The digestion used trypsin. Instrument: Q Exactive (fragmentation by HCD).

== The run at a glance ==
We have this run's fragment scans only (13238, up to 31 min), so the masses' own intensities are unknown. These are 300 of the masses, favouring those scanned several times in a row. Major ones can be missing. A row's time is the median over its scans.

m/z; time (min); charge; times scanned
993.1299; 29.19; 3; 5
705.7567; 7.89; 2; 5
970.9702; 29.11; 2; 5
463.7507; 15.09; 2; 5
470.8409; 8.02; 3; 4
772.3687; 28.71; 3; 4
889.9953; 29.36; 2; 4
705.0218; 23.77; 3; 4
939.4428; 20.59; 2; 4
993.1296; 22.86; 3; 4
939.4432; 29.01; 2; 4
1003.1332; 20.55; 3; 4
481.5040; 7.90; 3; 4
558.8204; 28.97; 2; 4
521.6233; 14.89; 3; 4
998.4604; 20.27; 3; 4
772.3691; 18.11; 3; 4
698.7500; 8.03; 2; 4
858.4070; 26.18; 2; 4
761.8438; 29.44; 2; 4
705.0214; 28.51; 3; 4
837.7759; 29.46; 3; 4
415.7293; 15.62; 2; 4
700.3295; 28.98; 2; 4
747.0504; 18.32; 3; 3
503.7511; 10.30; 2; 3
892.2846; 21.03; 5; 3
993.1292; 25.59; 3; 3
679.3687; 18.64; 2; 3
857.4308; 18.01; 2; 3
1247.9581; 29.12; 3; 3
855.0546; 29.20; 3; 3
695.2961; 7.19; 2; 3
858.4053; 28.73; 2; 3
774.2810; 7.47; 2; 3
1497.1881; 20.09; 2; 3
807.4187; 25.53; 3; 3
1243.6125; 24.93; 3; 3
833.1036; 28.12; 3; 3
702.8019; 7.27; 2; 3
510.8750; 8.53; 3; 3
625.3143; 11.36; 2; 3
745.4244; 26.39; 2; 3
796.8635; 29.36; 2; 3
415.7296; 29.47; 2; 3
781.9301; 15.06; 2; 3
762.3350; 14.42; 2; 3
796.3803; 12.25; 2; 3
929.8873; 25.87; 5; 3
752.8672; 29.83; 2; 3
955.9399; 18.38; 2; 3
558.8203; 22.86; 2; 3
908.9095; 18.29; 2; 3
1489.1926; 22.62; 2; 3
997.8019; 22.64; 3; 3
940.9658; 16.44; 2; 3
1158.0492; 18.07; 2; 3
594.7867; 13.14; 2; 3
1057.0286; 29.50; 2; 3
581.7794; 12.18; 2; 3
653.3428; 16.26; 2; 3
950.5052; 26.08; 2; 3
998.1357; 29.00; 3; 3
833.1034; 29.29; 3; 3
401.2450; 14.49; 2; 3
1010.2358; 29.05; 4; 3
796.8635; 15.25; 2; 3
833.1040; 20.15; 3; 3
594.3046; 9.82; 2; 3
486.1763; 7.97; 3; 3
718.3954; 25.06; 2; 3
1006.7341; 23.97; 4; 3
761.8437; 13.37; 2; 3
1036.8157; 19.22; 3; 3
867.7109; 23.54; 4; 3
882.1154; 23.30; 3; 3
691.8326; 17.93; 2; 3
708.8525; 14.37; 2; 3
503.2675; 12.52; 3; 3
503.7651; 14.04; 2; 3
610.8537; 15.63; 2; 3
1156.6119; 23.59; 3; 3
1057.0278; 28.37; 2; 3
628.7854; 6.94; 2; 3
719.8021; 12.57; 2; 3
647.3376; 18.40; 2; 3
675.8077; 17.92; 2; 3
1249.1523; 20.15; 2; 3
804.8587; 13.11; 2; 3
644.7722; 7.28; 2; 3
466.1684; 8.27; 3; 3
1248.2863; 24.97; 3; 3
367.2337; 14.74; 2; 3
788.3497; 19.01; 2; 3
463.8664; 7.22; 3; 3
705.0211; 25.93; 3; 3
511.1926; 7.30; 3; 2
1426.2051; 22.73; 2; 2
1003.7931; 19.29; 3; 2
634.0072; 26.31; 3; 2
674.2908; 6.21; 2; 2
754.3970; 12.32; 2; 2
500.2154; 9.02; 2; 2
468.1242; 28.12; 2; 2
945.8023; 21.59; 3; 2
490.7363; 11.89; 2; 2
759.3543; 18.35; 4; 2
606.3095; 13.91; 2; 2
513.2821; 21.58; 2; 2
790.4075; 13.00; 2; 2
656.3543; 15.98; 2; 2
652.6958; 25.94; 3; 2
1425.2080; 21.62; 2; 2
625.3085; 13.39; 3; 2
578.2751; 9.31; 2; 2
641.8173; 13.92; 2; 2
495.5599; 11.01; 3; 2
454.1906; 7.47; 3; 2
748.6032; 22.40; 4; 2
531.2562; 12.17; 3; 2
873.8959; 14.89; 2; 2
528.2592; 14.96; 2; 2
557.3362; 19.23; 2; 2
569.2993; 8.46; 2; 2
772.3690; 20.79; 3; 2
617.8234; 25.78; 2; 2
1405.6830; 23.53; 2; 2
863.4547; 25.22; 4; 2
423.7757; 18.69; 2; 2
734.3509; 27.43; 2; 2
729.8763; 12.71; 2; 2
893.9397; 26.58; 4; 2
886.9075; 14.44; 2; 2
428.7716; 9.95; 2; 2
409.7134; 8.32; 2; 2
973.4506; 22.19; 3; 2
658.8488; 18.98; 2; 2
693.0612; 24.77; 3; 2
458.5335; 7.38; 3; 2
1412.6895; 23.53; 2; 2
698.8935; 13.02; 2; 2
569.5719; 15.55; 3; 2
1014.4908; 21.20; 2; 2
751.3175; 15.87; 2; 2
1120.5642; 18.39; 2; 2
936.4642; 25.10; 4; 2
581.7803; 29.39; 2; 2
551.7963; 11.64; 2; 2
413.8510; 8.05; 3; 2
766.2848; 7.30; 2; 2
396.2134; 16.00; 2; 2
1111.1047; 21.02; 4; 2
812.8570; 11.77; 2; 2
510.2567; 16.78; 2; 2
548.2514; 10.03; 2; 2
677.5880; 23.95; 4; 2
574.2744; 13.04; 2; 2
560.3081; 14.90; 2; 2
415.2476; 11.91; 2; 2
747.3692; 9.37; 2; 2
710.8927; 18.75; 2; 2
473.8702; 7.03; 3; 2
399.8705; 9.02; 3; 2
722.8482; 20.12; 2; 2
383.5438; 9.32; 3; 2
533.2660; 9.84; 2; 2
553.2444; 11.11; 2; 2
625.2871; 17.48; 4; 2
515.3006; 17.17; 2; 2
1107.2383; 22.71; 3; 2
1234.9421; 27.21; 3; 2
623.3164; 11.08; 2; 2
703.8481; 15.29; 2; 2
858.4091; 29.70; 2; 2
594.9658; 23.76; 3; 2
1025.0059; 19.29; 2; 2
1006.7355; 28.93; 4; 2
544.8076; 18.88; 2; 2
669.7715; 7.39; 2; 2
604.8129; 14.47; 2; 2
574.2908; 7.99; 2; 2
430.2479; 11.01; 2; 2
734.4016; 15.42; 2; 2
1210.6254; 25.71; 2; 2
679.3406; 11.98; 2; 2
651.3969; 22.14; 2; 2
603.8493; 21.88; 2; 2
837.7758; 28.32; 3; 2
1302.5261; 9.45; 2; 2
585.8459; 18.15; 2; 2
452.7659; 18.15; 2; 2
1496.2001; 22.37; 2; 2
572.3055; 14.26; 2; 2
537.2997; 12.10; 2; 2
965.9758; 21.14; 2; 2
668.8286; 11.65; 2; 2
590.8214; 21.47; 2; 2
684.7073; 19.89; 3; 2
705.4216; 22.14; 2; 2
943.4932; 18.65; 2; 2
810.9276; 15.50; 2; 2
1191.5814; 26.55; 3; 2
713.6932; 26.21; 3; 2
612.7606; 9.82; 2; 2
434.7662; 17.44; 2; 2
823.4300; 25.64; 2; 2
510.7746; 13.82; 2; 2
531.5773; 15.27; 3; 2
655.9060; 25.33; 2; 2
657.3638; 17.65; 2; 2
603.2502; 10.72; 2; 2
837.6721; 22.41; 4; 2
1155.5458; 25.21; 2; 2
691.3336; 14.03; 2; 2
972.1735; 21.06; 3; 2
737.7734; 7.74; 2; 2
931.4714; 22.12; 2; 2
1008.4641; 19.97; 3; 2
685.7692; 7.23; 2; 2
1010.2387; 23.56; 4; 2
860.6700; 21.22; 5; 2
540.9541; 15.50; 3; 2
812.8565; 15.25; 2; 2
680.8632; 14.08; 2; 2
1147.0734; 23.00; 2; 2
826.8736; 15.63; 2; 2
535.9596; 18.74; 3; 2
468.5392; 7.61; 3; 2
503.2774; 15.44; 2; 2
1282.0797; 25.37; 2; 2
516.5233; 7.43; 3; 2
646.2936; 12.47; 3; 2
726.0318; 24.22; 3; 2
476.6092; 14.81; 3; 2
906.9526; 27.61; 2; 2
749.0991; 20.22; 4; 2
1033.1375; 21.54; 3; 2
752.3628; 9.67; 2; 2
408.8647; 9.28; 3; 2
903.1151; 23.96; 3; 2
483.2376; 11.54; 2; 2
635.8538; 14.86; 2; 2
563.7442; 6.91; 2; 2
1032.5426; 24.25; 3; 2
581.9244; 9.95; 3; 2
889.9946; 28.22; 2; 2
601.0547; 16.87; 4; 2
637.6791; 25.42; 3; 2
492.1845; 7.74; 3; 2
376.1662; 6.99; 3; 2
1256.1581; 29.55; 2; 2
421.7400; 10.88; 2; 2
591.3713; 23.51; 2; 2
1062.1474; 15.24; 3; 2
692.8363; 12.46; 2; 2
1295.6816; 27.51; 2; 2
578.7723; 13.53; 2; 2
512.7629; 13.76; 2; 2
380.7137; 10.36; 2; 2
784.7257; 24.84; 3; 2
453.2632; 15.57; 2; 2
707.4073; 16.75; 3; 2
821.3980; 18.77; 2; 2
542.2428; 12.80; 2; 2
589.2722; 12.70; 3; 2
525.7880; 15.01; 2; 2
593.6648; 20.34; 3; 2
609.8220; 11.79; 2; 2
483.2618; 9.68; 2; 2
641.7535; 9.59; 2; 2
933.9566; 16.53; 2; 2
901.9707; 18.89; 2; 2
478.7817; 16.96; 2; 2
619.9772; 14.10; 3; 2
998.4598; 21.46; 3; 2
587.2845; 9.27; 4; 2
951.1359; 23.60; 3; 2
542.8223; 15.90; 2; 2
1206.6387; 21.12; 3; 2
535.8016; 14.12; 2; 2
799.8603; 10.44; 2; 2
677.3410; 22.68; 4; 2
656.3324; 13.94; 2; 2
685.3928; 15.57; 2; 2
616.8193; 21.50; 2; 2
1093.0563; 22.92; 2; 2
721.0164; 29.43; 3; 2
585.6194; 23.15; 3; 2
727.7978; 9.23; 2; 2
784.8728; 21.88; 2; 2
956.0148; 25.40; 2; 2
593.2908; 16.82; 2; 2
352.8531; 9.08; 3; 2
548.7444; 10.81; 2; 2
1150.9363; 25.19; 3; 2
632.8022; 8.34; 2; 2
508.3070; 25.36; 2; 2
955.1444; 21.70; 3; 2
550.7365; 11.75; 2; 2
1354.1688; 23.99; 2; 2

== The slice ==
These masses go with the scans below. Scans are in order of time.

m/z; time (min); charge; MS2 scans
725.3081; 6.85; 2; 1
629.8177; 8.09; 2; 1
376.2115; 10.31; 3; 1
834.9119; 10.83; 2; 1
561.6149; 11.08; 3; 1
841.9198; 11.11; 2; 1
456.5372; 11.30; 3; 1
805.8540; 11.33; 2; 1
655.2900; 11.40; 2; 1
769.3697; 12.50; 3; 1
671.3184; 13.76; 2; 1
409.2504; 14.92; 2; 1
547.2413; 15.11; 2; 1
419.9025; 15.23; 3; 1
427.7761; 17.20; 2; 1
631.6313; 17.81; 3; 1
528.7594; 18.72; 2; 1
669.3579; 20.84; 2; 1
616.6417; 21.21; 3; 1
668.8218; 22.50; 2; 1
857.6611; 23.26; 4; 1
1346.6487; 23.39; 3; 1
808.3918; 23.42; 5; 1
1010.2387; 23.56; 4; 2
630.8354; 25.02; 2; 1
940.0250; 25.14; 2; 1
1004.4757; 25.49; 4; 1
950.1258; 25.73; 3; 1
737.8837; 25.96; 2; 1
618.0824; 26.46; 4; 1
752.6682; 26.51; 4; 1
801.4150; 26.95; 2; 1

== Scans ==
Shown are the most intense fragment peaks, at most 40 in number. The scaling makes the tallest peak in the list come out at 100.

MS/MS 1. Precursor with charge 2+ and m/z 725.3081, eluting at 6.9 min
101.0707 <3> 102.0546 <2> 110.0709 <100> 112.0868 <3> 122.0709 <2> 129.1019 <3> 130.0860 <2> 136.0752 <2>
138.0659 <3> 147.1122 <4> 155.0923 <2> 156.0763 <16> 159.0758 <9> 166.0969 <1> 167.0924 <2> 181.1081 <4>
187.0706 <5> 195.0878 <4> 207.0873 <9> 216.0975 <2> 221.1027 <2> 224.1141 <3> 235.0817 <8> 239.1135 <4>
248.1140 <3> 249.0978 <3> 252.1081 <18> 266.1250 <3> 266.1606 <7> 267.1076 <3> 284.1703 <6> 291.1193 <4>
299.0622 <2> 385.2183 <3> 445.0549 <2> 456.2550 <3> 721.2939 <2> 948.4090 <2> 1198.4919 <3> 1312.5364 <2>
Candidate: unidentified

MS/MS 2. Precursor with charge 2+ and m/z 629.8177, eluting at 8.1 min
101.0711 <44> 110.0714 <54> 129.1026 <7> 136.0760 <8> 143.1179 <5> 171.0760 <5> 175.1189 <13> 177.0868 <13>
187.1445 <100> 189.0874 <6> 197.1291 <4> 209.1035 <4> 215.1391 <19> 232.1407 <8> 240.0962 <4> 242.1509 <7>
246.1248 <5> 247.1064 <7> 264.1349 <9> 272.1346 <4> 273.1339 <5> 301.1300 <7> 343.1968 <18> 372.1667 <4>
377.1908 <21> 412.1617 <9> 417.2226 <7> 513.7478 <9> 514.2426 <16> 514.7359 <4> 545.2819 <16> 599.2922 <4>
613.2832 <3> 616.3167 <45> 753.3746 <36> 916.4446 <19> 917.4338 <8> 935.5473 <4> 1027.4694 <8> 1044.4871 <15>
Candidate: TIQYHAQQNR
Confidence: 0.99
Peak labels: 187.1445 a2 | 110.0714 immonium H | 616.3167 y5 | 101.0711 immonium Q | 753.3746 y6 | 377.1908 y6(2+) | 215.1391 b2 | 916.4446 y7 | 343.1968 b3 | 545.2819 y4 | 514.2426 y8-NH3(2+) | 1044.4871 y8 | 175.1189 y1 | 136.0760 immonium Y | 1027.4694 y8-NH3 | 301.1300 internal YH | 417.2226 y3 | 242.1509 internal IQ | 273.1339 internal YH-CO | 599.2922 y5-NH3 | 272.1346 y2-NH3 | 209.1035 internal HA | 197.1291 b2-H2O | 372.1667 internal YHA

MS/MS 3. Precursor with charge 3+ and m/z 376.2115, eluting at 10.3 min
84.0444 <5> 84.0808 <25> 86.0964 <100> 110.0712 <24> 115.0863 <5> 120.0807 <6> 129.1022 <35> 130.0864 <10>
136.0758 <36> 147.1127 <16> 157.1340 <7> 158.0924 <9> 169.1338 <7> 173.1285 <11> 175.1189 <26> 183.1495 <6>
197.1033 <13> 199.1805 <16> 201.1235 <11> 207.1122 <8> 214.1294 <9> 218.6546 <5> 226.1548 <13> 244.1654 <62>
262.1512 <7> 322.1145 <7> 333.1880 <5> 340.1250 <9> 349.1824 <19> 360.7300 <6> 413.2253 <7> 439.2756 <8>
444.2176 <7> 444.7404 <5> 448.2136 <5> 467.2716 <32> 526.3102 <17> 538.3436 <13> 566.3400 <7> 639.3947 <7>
Candidate: not identified

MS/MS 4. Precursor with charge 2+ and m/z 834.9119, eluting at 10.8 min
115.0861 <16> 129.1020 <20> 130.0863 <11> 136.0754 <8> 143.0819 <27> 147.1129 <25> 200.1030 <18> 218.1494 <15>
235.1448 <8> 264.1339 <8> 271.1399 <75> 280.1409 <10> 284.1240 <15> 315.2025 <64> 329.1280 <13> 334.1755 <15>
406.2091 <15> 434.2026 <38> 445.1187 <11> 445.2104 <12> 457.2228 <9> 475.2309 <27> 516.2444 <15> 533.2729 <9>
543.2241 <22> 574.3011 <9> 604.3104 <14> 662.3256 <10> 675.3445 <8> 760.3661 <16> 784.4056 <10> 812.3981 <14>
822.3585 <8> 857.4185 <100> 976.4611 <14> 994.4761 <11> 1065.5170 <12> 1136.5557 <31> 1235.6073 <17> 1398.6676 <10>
Candidate: AAQYVAAHPGEVC(+57.02)PAK
Confidence: 0.99
Peak labels: 857.4185 y8 | 271.1399 b3 | 315.2025 y3 | 434.2026 b4 | 1136.5557 y11 | 475.2309 y4 | 143.0819 b2 | 147.1129 y1 | 543.2241 internal PGEVC(+57.02) | 129.1020 y1-H2O | 200.1030 internal AQ | 1235.6073 y12 | 760.3661 y7 | 115.0861 a2 | 406.2091 a4 | 218.1494 y2 | 516.2444 b5-NH3 | 334.1755 internal YVA | 284.1240 internal PGE | 812.3981 b8 | 604.3104 b6 | 976.4611 y9-H2O | 329.1280 internal C(+57.02)PA | 1065.5170 y10 | 130.0863 y1-NH3 | 994.4761 y9 | 784.4056 a8 | 280.1409 internal AAH | 1398.6676 y13 | 533.2729 b5 | 574.3011 y5 | 457.2228 y4-H2O | 136.0754 immonium Y | 675.3445 b7

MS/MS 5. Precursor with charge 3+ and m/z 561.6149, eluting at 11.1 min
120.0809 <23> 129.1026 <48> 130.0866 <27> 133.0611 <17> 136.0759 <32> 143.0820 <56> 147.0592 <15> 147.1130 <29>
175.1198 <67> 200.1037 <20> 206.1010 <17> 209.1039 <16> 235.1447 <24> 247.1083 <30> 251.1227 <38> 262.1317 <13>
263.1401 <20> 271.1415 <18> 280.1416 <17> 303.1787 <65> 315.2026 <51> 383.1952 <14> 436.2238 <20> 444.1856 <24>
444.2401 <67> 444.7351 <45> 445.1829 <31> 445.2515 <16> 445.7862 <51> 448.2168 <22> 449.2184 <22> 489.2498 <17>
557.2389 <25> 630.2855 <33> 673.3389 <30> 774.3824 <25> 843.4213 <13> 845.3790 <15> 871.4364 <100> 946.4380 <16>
Candidate: AAQYVAAHPGEVC(+71.04)PAK
Confidence: 0.40
Peak labels: 871.4364 y8 | 143.0820 b2 | 315.2026 y3 | 129.1026 y1-H2O | 136.0759 immonium Y | 147.1130 y1 | 130.0866 y1-NH3 | 557.2389 internal PGEVC(+71.04) | 774.3824 y7 | 436.2238 y8(2+) | 271.1415 b3 | 280.1416 internal AAH | 489.2498 y4 | 383.1952 internal PGEV

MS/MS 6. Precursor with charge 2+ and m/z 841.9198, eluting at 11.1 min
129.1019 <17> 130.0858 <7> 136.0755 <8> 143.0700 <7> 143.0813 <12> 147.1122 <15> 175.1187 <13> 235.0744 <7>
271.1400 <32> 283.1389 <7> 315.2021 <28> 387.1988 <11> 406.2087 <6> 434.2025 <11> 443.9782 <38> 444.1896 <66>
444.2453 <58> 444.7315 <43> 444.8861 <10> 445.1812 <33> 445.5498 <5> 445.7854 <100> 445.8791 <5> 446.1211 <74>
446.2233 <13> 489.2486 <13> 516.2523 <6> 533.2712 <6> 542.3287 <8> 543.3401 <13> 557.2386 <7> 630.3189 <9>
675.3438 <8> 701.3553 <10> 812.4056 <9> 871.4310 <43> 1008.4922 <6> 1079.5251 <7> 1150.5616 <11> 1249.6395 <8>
Against scan 4, the neutral mass is about 14.02 Da heavier. The peaks in common include scan 4's b2, b3, b4, b5, b7, b8, y1 and y3. Moved by the same mass: scan 4's y4 to 489.2486, y8 to 871.4310, y9 to 1008.4922, y10 to 1079.5251, y11 to 1150.5616.
Candidate: AAQYVAAHPGEVC(+71.04)PAK
Confidence: 0.90
Peak labels: 871.4310 y8 | 271.1400 b3 | 315.2021 y3 | 129.1019 y1-H2O | 147.1122 y1 | 489.2486 y4 | 446.2233 b9-H2O(2+) | 143.0813 b2 | 1150.5616 y11 | 434.2025 b4 | 812.4056 b8 | 1249.6395 y12 | 136.0755 immonium Y | 675.3438 b7 | 557.2386 internal PGEVC(+71.04) | 130.0858 y1-NH3 | 1079.5251 y10 | 1008.4922 y9 | 406.2087 a4 | 533.2712 b5

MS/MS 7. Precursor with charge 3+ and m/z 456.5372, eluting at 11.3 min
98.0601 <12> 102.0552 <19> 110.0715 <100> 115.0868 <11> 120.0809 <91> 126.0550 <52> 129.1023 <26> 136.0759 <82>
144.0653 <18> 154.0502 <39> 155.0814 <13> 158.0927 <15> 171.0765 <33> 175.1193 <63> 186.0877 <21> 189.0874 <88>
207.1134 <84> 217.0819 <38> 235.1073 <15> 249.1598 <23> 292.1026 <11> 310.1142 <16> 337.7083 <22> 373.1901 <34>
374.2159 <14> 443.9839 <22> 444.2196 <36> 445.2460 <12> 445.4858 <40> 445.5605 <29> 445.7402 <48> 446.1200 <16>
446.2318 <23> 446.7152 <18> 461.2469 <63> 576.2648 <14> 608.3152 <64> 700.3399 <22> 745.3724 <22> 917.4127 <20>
Candidate: SESFGDHFSQAR
Confidence: 0.99
Peak labels: 110.0715 immonium H | 120.0809 immonium F | 189.0874 a2 | 207.1134 internal SF-CO | 608.3152 y5 | 461.2469 y4 | 175.1193 y1 | 217.0819 b2 | 444.2196 y4-NH3 | 373.1901 y6(2+) | 745.3724 y6 | 102.0552 immonium E | 310.1142 internal GDH | 235.1073 internal SF | 158.0927 y1-NH3 | 576.2648 y10(2+) | 374.2159 y3

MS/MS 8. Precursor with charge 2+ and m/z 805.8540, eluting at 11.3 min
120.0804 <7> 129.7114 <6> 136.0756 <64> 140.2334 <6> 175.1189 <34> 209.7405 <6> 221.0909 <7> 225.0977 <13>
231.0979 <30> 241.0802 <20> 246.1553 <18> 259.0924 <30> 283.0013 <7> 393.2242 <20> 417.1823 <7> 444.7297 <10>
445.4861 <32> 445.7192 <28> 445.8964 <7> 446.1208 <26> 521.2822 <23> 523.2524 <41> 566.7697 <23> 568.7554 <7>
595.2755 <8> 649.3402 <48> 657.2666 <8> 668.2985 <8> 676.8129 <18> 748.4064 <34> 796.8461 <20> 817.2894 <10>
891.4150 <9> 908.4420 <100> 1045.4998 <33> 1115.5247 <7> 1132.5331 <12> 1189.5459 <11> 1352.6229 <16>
Candidate: EEYGSHC(+57.02)VQQFAR
Confidence: 0.99
Peak labels: 908.4420 y7 | 136.0756 immonium Y | 649.3402 y5 | 523.2524 y8(2+) | 175.1189 y1 | 748.4064 y6 | 1045.4998 y8 | 231.0979 a2 | 259.0924 b2 | 521.2822 y4 | 566.7697 y9(2+) | 796.8461 prec-H2O(2+) | 241.0802 b2-H2O | 393.2242 y3 | 676.8129 y11(2+) | 246.1553 y2 | 1352.6229 y11 | 225.0977 internal SH | 1132.5331 y9 | 1189.5459 y10 | 891.4150 y7-NH3 | 668.2985 y11-NH3(2+) | 595.2755 y10(2+) | 221.0909 internal YG | 120.0804 immonium F

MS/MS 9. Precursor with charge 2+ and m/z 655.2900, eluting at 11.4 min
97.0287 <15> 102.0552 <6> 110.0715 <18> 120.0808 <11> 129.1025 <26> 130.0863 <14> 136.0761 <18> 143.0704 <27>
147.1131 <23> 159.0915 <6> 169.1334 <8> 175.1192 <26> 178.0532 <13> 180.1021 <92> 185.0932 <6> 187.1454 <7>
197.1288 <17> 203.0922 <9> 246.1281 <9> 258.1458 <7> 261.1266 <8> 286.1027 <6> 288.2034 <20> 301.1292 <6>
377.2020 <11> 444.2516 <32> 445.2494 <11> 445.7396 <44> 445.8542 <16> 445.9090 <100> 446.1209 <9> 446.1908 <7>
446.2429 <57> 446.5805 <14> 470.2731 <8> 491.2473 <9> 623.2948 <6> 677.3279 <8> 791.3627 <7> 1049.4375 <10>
Candidate: LM(+15.99)EENWNTEK
Confidence: 0.90
Peak labels: 129.1025 y1-H2O | 147.1131 y1 | 197.1288 b2-CH4SO | 130.0863 y1-NH3 | 377.2020 y3 | 1049.4375 y8 | 491.2473 y4 | 261.1266 b2 | 677.3279 y5 | 791.3627 y6 | 258.1458 y2-H2O | 102.0552 immonium E | 159.0915 immonium W | 623.2948 prec-CH4SO(2+)

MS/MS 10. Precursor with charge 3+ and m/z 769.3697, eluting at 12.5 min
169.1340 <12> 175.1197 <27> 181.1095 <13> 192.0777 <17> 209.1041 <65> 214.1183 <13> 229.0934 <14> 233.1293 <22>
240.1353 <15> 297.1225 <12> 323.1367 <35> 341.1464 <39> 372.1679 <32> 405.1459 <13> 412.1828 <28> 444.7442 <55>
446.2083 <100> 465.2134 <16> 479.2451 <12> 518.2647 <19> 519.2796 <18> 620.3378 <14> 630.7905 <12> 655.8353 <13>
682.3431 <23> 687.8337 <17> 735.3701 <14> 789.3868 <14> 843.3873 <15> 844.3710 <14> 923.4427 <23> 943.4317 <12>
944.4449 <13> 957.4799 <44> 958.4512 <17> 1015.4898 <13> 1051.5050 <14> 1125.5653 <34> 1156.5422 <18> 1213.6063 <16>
Candidate: MSQERPDVVNVQSTDTTVSGR
Confidence: 0.99
Peak labels: 175.1197 y1 | 682.3431 y13(2+) | 923.4427 y9 | 1156.5422 b10 | 519.2796 y5 | 620.3378 y6 | 735.3701 y7 | 844.3710 b7 | 789.3868 y15(2+) | 1051.5050 y10 | 943.4317 b8

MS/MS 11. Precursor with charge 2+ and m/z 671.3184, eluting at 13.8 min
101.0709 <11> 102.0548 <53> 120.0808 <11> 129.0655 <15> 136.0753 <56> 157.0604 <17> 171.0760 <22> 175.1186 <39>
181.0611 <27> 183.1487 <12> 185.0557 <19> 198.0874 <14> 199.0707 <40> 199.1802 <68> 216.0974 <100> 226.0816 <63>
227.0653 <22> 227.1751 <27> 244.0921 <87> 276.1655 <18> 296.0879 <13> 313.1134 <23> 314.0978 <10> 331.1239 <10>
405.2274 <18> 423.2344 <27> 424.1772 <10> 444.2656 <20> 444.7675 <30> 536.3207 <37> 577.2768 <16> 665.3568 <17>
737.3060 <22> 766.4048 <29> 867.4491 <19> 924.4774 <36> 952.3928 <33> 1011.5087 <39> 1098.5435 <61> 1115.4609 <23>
Candidate: NESSGTTELFTR
Confidence: 0.99
Peak labels: 216.0974 a2 | 244.0921 b2 | 226.0816 b2-H2O | 1098.5435 y10 | 102.0548 immonium E | 175.1186 y1 | 1011.5087 y9 | 536.3207 y4 | 924.4774 y8 | 766.4048 y6 | 423.2344 y3 | 313.1134 b3-H2O | 227.0653 b2-NH3 | 867.4491 y7 | 405.2274 y3-H2O | 276.1655 y2 | 665.3568 y5 | 120.0808 immonium F | 314.0978 b3-NH3 | 331.1239 b3

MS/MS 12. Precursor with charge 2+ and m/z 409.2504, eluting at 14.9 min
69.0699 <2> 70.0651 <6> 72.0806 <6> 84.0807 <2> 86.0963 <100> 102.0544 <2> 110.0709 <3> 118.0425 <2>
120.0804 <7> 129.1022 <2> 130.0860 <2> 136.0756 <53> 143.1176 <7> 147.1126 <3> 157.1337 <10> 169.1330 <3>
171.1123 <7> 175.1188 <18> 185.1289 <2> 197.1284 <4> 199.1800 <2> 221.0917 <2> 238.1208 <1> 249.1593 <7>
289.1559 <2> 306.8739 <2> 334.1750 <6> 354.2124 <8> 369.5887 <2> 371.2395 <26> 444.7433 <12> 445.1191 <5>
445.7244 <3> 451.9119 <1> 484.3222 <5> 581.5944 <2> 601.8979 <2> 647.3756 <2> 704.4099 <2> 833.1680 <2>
Candidate: LGYIPVR
Confidence: 0.98
Peak labels: 86.0963 immonium L/I | 136.0756 immonium Y | 371.2395 y3 | 175.1188 y1 | 354.2124 y3-NH3 | 143.1176 a2 | 171.1123 b2 | 70.0651 immonium P | 72.0806 immonium V | 334.1750 b3 | 484.3222 y4 | 197.1284 internal PV | 169.1330 internal PV-CO | 704.4099 y6 | 221.0917 internal GY

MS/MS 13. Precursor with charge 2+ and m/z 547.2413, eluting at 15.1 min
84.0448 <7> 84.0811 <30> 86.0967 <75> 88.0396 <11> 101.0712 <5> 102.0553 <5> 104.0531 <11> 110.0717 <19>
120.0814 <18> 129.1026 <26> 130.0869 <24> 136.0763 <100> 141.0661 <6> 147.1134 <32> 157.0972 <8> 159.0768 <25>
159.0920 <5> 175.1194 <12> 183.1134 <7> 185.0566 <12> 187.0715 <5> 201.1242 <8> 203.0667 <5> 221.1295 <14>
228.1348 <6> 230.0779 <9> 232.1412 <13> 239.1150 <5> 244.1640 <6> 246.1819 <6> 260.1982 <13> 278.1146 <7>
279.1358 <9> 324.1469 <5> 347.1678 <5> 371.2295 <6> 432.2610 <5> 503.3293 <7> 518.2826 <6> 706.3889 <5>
Candidate: DDYMHWVK
Confidence: 0.90
Peak labels: 136.0763 immonium Y | 147.1134 y1 | 84.0811 immonium K-NH3 | 129.1026 y1-H2O | 130.0869 y1-NH3 | 110.0717 immonium H | 104.0531 immonium M | 88.0396 a1 | 246.1819 y2 | 159.0920 immonium W | 203.0667 a2 | 432.2610 y3

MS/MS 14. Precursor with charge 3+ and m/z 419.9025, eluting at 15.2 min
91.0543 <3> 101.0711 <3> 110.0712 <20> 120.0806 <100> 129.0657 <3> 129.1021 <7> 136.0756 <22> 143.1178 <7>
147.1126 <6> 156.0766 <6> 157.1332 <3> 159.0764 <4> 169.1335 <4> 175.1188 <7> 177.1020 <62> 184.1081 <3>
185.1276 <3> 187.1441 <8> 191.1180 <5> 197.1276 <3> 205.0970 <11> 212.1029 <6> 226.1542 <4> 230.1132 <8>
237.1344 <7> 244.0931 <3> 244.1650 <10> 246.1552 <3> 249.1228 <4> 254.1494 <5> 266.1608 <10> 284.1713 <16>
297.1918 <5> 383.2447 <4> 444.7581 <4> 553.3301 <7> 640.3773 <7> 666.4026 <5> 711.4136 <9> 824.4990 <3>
Candidate: GFAGTLASGIVHK
Confidence: 0.99
Peak labels: 120.0806 immonium F | 177.1020 a2 | 110.0712 immonium H | 284.1713 y2 | 205.0970 b2 | 266.1608 y2-H2O | 711.4136 y7 | 230.1132 internal AGT | 640.3773 y6 | 129.1021 y1-H2O | 237.1344 internal VH | 212.1029 internal AGT-H2O | 147.1126 y1 | 159.0764 internal GT | 101.0711 internal AG-CO | 157.1332 internal LA-CO | 129.0657 internal AG | 824.4990 y8 | 185.1276 internal LA

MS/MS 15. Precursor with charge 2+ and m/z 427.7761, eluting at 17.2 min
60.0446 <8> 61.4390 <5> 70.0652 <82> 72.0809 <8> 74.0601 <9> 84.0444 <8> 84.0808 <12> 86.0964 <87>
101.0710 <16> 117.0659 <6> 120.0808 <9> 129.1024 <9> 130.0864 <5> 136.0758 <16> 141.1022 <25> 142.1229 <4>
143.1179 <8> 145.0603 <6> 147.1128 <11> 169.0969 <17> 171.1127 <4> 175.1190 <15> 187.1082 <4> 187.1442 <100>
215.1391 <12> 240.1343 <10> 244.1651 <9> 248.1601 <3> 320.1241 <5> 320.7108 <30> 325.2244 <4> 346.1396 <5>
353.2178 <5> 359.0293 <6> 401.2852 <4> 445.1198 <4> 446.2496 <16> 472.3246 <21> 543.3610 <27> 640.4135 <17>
Candidate: no confident match

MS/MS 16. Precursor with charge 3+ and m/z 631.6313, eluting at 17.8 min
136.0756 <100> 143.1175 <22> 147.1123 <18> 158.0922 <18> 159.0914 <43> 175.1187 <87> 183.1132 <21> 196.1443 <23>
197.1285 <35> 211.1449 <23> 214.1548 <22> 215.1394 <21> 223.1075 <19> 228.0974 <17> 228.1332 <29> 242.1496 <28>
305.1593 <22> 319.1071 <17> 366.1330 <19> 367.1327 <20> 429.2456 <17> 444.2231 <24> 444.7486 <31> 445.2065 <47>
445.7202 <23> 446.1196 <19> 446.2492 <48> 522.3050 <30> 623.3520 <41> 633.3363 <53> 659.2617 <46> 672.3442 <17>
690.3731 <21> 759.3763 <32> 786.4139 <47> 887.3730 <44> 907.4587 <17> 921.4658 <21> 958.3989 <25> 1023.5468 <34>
Candidate: ERDEEIDAM(+15.99)YTSLFR picked at isotope +2
Confidence: 0.90
Peak labels: 136.0756 immonium Y | 175.1187 y1 | 786.4139 y6 | 659.2617 b5 | 887.3730 b7 | 623.3520 y5 | 522.3050 y4 | 305.1593 y2-NH3 | 158.0922 y1-NH3

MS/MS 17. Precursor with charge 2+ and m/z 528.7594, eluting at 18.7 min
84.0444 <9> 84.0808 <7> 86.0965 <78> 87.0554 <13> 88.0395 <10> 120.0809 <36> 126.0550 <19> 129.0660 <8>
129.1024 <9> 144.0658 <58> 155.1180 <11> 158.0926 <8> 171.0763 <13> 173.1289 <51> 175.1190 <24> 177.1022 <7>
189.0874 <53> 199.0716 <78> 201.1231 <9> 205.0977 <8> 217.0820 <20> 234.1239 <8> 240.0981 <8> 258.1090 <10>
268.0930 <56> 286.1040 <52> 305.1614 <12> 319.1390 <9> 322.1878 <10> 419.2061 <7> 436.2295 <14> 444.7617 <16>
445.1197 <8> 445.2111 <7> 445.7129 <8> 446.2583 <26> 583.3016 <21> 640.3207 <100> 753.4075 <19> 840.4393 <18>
Candidate: DTSLGFNFR
Confidence: 0.99
Peak labels: 640.3207 y5 | 199.0716 b2-H2O | 86.0965 immonium L/I | 189.0874 a2 | 286.1040 b3-H2O | 173.1289 internal SL-CO | 120.0809 immonium F | 175.1190 y1 | 583.3016 y4 | 217.0820 b2 | 753.4075 y6 | 840.4393 y7 | 436.2295 y3 | 87.0554 immonium N | 305.1614 y2-NH3 | 322.1878 y2 | 88.0395 a1 | 201.1231 internal SL | 319.1390 internal GFN | 158.0926 y1-NH3 | 205.0977 internal GF | 419.2061 y3-NH3 | 177.1022 internal GF-CO

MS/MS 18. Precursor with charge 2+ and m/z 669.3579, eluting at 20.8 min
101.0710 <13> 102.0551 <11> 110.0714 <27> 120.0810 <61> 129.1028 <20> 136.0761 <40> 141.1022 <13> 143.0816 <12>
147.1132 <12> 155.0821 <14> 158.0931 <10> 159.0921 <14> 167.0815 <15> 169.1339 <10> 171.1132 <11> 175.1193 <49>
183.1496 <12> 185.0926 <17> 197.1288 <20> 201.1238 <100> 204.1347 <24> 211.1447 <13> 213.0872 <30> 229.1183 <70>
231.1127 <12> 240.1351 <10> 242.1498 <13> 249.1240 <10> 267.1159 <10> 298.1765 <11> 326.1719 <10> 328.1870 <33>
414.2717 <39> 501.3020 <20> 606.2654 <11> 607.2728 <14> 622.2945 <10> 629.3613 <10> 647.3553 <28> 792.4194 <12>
Candidate: DLVAFYQSPLGK
Confidence: 0.99
Peak labels: 201.1238 a2 | 229.1183 b2 | 120.0810 immonium F | 136.0761 immonium Y | 414.2717 y4 | 328.1870 b3 | 204.1347 y2 | 501.3020 y5 | 129.1028 y1-H2O | 185.0926 internal SP | 167.0815 internal SP-H2O | 101.0710 immonium Q | 211.1447 internal PL | 792.4194 y7 | 183.1496 internal PL-CO | 147.1132 y1 | 171.1132 internal VA | 298.1765 internal SPL | 629.3613 y6

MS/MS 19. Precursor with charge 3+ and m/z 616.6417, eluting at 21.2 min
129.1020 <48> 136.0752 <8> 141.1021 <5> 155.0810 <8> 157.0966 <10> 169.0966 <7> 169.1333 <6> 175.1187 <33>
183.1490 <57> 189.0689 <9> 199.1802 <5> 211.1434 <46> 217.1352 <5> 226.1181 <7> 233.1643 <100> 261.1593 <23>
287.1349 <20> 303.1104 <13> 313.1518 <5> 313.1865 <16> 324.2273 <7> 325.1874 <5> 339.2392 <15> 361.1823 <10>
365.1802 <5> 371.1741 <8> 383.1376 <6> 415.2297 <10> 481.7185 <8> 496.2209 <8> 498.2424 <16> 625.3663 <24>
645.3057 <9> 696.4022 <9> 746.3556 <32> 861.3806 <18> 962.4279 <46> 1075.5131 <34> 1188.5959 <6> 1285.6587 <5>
Candidate: FIMGNPLLTDTFHADR
Confidence: 0.99
Peak labels: 233.1643 a2 | 183.1490 internal PL-CO | 962.4279 y8 | 211.1434 internal PL | 1075.5131 y9 | 175.1187 y1 | 746.3556 y6 | 261.1593 b2 | 861.3806 y7 | 498.2424 y4 | 303.1104 internal MGN | 361.1823 y3 | 189.0689 internal MG | 645.3057 y5 | 481.7185 y8(2+) | 324.2273 internal PLL | 1188.5959 y10 | 1285.6587 y11 | 325.1874 internal NPL

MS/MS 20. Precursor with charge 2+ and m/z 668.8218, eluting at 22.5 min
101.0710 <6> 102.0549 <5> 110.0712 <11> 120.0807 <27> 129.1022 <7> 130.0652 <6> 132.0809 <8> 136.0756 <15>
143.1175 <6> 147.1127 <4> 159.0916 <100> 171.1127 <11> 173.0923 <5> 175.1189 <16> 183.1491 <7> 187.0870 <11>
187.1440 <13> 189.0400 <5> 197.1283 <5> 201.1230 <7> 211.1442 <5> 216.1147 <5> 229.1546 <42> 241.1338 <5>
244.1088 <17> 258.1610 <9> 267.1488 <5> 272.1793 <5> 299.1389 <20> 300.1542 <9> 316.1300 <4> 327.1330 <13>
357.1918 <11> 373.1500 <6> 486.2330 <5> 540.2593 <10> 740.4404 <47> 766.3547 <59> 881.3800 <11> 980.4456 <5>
Candidate: LGWVDPESFMR
Confidence: 0.99
Peak labels: 159.0916 immonium W | 766.3547 y6 | 120.0807 immonium F | 244.1088 internal GW | 175.1189 y1 | 357.1918 b3 | 881.3800 y7 | 171.1127 b2 | 540.2593 y4 | 143.1175 a2 | 102.0549 immonium E | 216.1147 internal GW-CO | 980.4456 y8

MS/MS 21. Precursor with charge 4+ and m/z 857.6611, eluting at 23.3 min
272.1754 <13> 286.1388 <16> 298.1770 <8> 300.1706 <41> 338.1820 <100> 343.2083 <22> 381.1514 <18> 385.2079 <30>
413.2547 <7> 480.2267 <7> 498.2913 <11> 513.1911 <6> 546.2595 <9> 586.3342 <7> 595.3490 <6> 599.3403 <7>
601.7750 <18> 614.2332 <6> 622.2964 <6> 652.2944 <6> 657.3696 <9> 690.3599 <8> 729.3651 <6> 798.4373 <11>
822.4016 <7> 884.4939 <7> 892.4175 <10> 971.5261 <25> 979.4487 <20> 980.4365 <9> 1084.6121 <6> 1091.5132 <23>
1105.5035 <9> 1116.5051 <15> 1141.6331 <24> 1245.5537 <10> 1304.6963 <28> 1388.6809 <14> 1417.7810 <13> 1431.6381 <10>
Candidate: TPN(+0.98)GENPLVHGADPILGVDVWEHSYYIDYR
Confidence: 0.70
Alternative assignments: TPNGEN(+0.98)PLVHGADPILGVDVWEHSYYIDYR (prob. 0.15)
Peak labels (top candidate): 338.1820 y2 | 385.2079 internal LGVD | 979.4487 y7 | 381.1514 internal HGAD | 286.1388 a3 | 1116.5051 y8 | 1431.6381 y10 | 1245.5537 y9 | 892.4175 y6 | 729.3651 y5 | 614.2332 b6 | 513.1911 internal PN(+0.98)GEN | 652.2944 b13(2+)

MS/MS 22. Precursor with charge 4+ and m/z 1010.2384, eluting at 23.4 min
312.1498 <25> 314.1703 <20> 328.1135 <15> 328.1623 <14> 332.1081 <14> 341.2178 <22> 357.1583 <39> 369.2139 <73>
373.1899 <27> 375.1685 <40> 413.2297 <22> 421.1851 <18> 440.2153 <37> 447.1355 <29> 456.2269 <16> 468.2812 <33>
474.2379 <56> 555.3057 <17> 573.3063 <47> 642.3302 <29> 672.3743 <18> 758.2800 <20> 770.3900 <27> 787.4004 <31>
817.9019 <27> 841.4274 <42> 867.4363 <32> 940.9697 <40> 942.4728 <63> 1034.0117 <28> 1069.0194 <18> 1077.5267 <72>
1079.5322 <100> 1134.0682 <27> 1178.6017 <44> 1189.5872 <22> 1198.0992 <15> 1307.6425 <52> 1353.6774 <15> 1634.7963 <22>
Candidate: VTC(+71.04)VVVDVSEDDPDVQISWFVNNVEVHTAQTQTHR
Confidence: 0.70
Peak labels: 1079.5322 y9 | 1077.5267 y18(2+) | 942.4728 y8 | 474.2379 b4 | 1307.6425 y11 | 573.3063 b5 | 1178.6017 y10 | 841.4274 y7 | 940.9697 y16(2+) | 375.1685 b3 | 357.1583 b3-H2O | 440.2153 internal PDVQ | 867.4363 y15(2+) | 787.4004 b7 | 447.1355 internal SEDD | 642.3302 y5 | 1034.0117 y17(2+) | 373.1899 internal C(+71.04)VV | 770.3900 y6 | 1134.0682 y19(2+) | 817.9019 y14(2+) | 413.2297 y3 | 1189.5872 y20-NH3(2+) | 341.2178 internal VQI | 1634.7963 y14 | 314.1703 internal VVD | 1069.0194 y18-NH3(2+) | 672.3743 b6 | 421.1851 internal SWF | 456.2269 b4-H2O | 328.1135 internal DDP | 1198.0992 y20(2+) | 1353.6774 y23(2+) | 332.1081 internal SED | 328.1623 internal VNN

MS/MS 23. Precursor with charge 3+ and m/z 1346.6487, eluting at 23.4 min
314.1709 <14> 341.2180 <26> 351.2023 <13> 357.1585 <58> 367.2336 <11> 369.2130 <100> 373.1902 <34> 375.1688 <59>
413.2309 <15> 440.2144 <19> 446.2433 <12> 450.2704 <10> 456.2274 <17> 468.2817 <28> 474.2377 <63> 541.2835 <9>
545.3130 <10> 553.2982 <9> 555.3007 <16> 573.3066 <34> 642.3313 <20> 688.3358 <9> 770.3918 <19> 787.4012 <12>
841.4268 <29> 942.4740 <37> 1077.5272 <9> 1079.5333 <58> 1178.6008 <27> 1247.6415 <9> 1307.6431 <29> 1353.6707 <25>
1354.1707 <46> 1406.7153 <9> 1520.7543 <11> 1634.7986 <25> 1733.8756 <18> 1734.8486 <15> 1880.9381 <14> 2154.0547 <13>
Candidate: VTC(+71.04)VVVDVSEDDPDVQISWFVNNVEVHTAQTQTHR
Confidence: 0.70
Peak labels: 474.2377 b4 | 375.1688 b3 | 357.1585 b3-H2O | 1079.5333 y9 | 1354.1707 y23(2+) 13C | 942.4740 y8 | 373.1902 internal C(+71.04)VV | 573.3066 b5 | 841.4268 y7 | 1307.6431 y11 | 1178.6008 y10 | 341.2180 internal VQI | 1353.6707 y23(2+) | 1634.7986 y14 | 642.3313 y5 | 770.3918 y6 | 440.2144 internal PDVQ | 1733.8756 y15 | 456.2274 b4-H2O | 555.3007 b5-H2O | 314.1709 internal VVD | 1880.9381 y16 | 2154.0547 y18 | 446.2433 a4 | 787.4012 b7 | 1520.7543 y13 | 545.3130 a5 | 1077.5272 y18(2+) | 1247.6415 y21(2+) | 1406.7153 y12 | 553.2982 internal PDVQI | 541.2835 y4

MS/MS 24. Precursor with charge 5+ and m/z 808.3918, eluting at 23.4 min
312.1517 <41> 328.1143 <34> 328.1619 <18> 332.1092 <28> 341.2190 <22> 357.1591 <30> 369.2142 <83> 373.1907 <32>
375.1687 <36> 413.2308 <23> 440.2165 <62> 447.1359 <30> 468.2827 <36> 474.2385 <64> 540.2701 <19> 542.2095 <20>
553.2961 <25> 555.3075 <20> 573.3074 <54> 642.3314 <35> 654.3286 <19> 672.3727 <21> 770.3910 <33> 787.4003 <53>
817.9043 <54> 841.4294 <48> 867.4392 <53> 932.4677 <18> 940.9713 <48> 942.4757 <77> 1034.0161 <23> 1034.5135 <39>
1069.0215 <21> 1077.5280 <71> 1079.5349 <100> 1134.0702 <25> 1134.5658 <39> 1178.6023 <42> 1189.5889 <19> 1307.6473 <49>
Candidate: VTC(+71.04)VVVDVSEDDPDVQISWFVNNVEVHTAQTQTHR
Confidence: 0.70
Peak labels: 1079.5349 y9 | 942.4757 y8 | 1077.5280 y18(2+) | 474.2385 b4 | 440.2165 internal PDVQ | 817.9043 y14(2+) | 573.3074 b5 | 867.4392 y15(2+) | 787.4003 b7 | 1307.6473 y11 | 940.9713 y16(2+) | 841.4294 y7 | 1178.6023 y10 | 1134.5658 y19(2+) 13C | 1034.5135 y17(2+) 13C | 375.1687 b3 | 642.3314 y5 | 328.1143 internal DDP | 770.3910 y6 | 373.1907 internal C(+71.04)VV | 357.1591 b3-H2O | 447.1359 internal SEDD | 332.1092 internal SED | 553.2961 internal PDVQI | 1134.0702 y19(2+) | 1034.0161 y17(2+) | 341.2190 internal VQI | 1069.0215 y18-NH3(2+) | 672.3727 b6 | 1189.5889 y20-NH3(2+) | 654.3286 y11(2+) | 540.2701 y9(2+) | 932.4677 y16-NH3(2+) | 328.1619 internal VNN

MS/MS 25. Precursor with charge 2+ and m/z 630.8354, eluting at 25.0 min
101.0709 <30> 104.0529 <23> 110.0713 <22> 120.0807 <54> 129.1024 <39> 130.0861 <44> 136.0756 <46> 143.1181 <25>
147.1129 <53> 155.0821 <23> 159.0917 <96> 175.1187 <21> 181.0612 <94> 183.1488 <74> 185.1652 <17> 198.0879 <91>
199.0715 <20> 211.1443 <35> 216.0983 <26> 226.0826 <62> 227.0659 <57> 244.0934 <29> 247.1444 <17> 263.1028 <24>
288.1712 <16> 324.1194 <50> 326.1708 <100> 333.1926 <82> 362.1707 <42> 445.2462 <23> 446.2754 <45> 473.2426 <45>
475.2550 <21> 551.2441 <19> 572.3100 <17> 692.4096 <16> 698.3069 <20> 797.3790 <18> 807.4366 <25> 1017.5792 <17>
Candidate: QDPLDFVLWK
Confidence: 0.99
Peak labels: 326.1708 internal DPL | 159.0917 immonium W | 333.1926 y2 | 183.1488 internal PL-CO | 226.0826 b2-H2O | 227.0659 b2-NH3 | 120.0807 immonium F | 147.1129 y1 | 324.1194 b3-NH3 | 446.2754 y3 | 473.2426 internal PLDF | 130.0861 y1-NH3 | 362.1707 internal DFV | 129.1024 y1-H2O | 211.1443 internal PL | 101.0709 a1 | 244.0934 b2 | 216.0983 a2 | 807.4366 y6 | 263.1028 internal DF | 475.2550 internal LDFV | 698.3069 b6-H2O | 551.2441 b5-H2O | 797.3790 b7-H2O | 1017.5792 y8 | 572.3100 internal PLDFV | 247.1444 internal FV | 692.4096 y5

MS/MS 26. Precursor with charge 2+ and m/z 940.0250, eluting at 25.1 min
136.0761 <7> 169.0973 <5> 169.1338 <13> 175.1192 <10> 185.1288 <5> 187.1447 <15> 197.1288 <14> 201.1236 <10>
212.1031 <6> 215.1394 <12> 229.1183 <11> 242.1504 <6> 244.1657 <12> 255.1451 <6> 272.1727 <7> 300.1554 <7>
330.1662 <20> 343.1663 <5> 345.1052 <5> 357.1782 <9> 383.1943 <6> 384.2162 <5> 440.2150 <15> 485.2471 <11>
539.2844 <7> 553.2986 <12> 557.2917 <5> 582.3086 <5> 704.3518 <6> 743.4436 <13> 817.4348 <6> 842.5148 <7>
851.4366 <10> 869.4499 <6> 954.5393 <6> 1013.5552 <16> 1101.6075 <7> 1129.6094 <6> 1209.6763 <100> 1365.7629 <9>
Candidate: TIDLAGVPVPVIGQGTWR
Confidence: 0.90
Peak labels: 1209.6763 y11 | 330.1662 b3 | 1013.5552 y9 | 187.1447 a2 | 197.1288 b2-H2O | 215.1394 b2 | 553.2986 b6-H2O | 229.1183 internal ID | 201.1236 internal ID-CO | 175.1192 y1 | 1365.7629 y13 | 357.1782 internal DLAG | 300.1554 internal DLA | 704.3518 y6 | 242.1504 internal LAG | 817.4348 y7 | 185.1288 internal LA

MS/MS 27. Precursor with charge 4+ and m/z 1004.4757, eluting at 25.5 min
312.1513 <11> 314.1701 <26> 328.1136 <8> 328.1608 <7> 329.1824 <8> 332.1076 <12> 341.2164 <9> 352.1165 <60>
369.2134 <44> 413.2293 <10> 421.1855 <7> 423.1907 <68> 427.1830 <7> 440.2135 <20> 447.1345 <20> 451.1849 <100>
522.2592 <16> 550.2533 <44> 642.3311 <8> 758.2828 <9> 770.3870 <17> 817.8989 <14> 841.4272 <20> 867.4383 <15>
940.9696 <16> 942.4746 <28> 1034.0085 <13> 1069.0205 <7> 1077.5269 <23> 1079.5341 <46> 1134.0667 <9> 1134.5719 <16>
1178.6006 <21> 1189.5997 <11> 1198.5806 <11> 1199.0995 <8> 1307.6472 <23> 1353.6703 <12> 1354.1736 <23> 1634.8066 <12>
Candidate: VTC(+47.98)VVVDVSEDDPDVQISWFVNNVEVHTAQTQTHR
Confidence: 0.85
Peak labels: 451.1849 b4 | 423.1907 a4 | 352.1165 b3 | 1079.5341 y9 | 550.2533 b5 | 942.4746 y8 | 314.1701 internal VVD | 1354.1736 y23(2+) 13C | 1077.5269 y18(2+) | 1307.6472 y11 | 1178.6006 y10 | 440.2135 internal PDVQ | 447.1345 internal SEDD | 841.4272 y7 | 770.3870 y6 | 1134.5719 y19(2+) 13C | 940.9696 y16(2+) | 522.2592 a5 | 867.4383 y15(2+) | 817.8989 y14(2+) | 1034.0085 y17(2+) | 332.1076 internal SED | 1634.8066 y14 | 1353.6703 y23(2+) | 413.2293 y3 | 341.2164 internal VQI | 1134.0667 y19(2+) | 328.1136 internal DDP | 642.3311 y5 | 329.1824 internal QIS | 427.1830 internal DPDV | 421.1855 internal SWF | 328.1608 internal VNN | 1069.0205 y18-NH3(2+)

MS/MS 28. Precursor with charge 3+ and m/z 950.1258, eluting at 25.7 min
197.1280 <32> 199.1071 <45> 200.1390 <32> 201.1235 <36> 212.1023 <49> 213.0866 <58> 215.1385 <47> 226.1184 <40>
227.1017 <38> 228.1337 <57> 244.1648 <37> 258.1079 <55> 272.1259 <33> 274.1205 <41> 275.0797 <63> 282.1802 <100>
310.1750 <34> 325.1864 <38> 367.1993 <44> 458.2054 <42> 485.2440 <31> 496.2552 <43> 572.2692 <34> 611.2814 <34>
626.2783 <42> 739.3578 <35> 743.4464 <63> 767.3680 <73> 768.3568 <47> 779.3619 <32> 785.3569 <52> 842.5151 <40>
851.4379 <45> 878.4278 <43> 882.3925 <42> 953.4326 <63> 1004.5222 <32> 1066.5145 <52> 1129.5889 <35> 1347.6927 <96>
Candidate: PTC(+57.02)VNNVETLC(+57.02)NVPAIIADGVDWYK
Confidence: 0.90
Peak labels: 282.1802 internal PAI | 1347.6927 y12 | 767.3680 y6 | 953.4326 y8 | 1066.5145 y9 | 785.3569 b7 | 199.1071 b2 | 496.2552 y3 | 458.2054 b4 | 882.3925 y7 | 310.1750 y2 | 611.2814 y4

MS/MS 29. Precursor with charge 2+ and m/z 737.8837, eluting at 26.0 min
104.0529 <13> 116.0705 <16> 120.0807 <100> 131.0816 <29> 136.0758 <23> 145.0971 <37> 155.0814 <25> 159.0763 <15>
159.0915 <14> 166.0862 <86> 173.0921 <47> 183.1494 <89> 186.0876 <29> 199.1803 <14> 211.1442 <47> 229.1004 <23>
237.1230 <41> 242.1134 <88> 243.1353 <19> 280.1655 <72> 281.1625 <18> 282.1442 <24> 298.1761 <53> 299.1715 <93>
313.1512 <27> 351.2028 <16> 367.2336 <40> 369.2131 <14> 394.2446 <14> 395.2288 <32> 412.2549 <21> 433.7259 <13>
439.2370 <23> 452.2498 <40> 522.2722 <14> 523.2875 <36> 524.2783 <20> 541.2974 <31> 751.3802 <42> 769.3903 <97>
Candidate: QGLIEPMPISATAF
Confidence: 0.99
Peak labels: 120.0807 immonium F | 769.3903 b7 | 299.1715 b3 | 183.1494 internal PI-CO | 166.0862 y1 | 280.1655 internal PIS-H2O | 298.1761 internal PIS | 173.0921 internal AT | 211.1442 internal PI | 751.3802 b7-H2O | 237.1230 y2 | 145.0971 internal AT-CO | 523.2875 b5-H2O | 395.2288 b4-NH3 | 541.2974 b5 | 186.0876 b2 | 131.0816 internal SA-CO | 155.0814 internal AT-H2O | 282.1442 b3-NH3 | 439.2370 internal PMPI | 229.1004 internal PM | 412.2549 b4 | 243.1353 internal IE | 281.1625 b3-H2O | 159.0763 internal SA | 394.2446 b4-H2O | 369.2131 internal PISA | 104.0529 immonium M

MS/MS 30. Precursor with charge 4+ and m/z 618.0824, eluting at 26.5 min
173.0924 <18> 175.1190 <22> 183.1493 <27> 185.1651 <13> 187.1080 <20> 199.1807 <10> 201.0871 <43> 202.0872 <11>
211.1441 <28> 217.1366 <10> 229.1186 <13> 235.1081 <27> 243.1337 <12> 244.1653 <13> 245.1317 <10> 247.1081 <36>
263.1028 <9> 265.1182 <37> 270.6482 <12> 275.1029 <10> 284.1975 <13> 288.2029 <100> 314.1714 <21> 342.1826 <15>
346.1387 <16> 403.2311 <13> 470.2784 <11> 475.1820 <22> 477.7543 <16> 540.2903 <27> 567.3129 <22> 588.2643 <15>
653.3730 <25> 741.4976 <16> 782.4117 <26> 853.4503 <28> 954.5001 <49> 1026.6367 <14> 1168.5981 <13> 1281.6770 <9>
Candidate: EYAELLKPLMLDVTAELHDLR
Confidence: 0.99
Peak labels: 288.2029 y2 | 954.5001 y8 | 201.0871 internal AE | 265.1182 a2 | 211.1441 internal PL | 853.4503 y7 | 183.1493 internal PL-CO | 235.1081 internal YA | 540.2903 y4 | 782.4117 y6 | 653.3730 y5 | 175.1190 y1 | 475.1820 b4-H2O | 314.1714 internal AEL | 173.0924 internal TA | 477.7543 y8(2+) | 346.1387 b3-H2O | 588.2643 b5-H2O | 342.1826 internal PLM | 1168.5981 y10 | 229.1186 internal LD | 403.2311 y3 | 243.1337 internal EL | 270.6482 y4(2+) | 470.2784 internal KPLM | 217.1366 internal LM-CO | 275.1029 b2-H2O | 245.1317 internal LM | 1281.6770 y11

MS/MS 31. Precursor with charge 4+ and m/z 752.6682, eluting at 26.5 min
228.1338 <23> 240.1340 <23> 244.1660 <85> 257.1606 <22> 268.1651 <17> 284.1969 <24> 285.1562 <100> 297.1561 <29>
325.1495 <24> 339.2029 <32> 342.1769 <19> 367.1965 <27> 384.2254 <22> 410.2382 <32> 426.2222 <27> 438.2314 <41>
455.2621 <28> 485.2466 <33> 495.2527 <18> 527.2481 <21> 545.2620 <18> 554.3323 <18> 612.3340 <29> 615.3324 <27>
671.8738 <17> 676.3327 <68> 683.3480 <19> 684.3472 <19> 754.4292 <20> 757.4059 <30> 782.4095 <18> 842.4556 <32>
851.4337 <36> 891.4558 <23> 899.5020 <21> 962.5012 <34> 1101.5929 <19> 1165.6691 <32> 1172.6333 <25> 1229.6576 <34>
Candidate: GNLVAVISDGTAILGLGNLGPLASKPVM(+15.99)EGK
Confidence: 0.90
Peak labels: 285.1562 b3 | 676.3327 y6 | 438.2314 b5-NH3 | 962.5012 y9 | 1229.6576 y12 | 842.4556 y17(2+) | 339.2029 internal GPLA | 757.4059 y15(2+) | 612.3340 y6-CH4SO | 455.2621 b5 | 615.3324 y12(2+) | 367.1965 b4-NH3 | 1172.6333 y11 | 284.1969 internal LVA | 228.1338 internal NL | 891.4558 y8 | 384.2254 b4 | 257.1606 a3 | 342.1769 internal GLGN | 554.3323 b6 | 671.8738 y13(2+) | 268.1651 internal LGP

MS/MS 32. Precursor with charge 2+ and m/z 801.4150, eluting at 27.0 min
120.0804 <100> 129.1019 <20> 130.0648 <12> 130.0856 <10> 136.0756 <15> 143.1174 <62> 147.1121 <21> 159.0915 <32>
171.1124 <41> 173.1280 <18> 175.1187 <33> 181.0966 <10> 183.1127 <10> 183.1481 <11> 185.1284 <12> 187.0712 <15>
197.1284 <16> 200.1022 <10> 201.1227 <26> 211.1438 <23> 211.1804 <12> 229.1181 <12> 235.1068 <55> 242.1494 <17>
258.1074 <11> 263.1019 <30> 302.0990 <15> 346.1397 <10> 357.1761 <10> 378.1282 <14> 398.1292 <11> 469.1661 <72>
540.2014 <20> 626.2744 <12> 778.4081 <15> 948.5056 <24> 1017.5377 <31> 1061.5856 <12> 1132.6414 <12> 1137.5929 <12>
Candidate: GLADDLPLMTWLEK
Confidence: 0.90
Peak labels: 143.1174 a2 | 171.1124 b2 | 159.0915 immonium W | 1017.5377 y8 | 147.1121 y1 | 129.1019 y1-H2O | 242.1494 b3 | 302.0990 internal ADD | 357.1761 b4 | 130.0856 y1-NH3

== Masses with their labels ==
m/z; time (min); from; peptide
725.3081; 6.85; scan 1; unassigned
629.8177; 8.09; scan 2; TIQYHAQQNR
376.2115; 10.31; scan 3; unassigned
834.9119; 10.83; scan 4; AAQYVAAHPGEVC(+57.02)PAK
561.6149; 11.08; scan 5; AAQYVAAHPGEVC(+71.04)PAK (only a guess)
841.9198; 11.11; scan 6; AAQYVAAHPGEVC(+71.04)PAK
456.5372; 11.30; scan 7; SESFGDHFSQAR
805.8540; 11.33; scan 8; EEYGSHC(+57.02)VQQFAR
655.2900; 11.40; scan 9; LM(+15.99)EENWNTEK
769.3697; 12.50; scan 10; MSQERPDVVNVQSTDTTVSGR
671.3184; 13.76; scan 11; NESSGTTELFTR
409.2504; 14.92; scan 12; LGYIPVR
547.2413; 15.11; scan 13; DDYMHWVK
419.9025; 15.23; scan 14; GFAGTLASGIVHK
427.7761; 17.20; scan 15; unassigned
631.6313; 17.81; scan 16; ERDEEIDAM(+15.99)YTSLFR picked at isotope +2
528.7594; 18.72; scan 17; DTSLGFNFR
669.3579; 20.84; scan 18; DLVAFYQSPLGK
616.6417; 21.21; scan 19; FIMGNPLLTDTFHADR
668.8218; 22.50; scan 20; LGWVDPESFMR
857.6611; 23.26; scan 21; TPN(+0.98)GENPLVHGADPILGVDVWEHSYYIDYR (uncertain)
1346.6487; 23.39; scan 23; VTC(+71.04)VVVDVSEDDPDVQISWFVNNVEVHTAQTQTHR (uncertain)
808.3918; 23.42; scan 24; VTC(+71.04)VVVDVSEDDPDVQISWFVNNVEVHTAQTQTHR (uncertain)
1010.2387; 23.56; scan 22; VTC(+71.04)VVVDVSEDDPDVQISWFVNNVEVHTAQTQTHR (uncertain)
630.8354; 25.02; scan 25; QDPLDFVLWK
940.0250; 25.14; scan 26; TIDLAGVPVPVIGQGTWR
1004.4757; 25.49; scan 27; VTC(+47.98)VVVDVSEDDPDVQISWFVNNVEVHTAQTQTHR
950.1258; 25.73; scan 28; PTC(+57.02)VNNVETLC(+57.02)NVPAIIADGVDWYK
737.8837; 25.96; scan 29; QGLIEPMPISATAF
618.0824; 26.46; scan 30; EYAELLKPLMLDVTAELHDLR
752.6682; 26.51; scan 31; GNLVAVISDGTAILGLGNLGPLASKPVM(+15.99)EGK
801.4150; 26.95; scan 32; GLADDLPLMTWLEK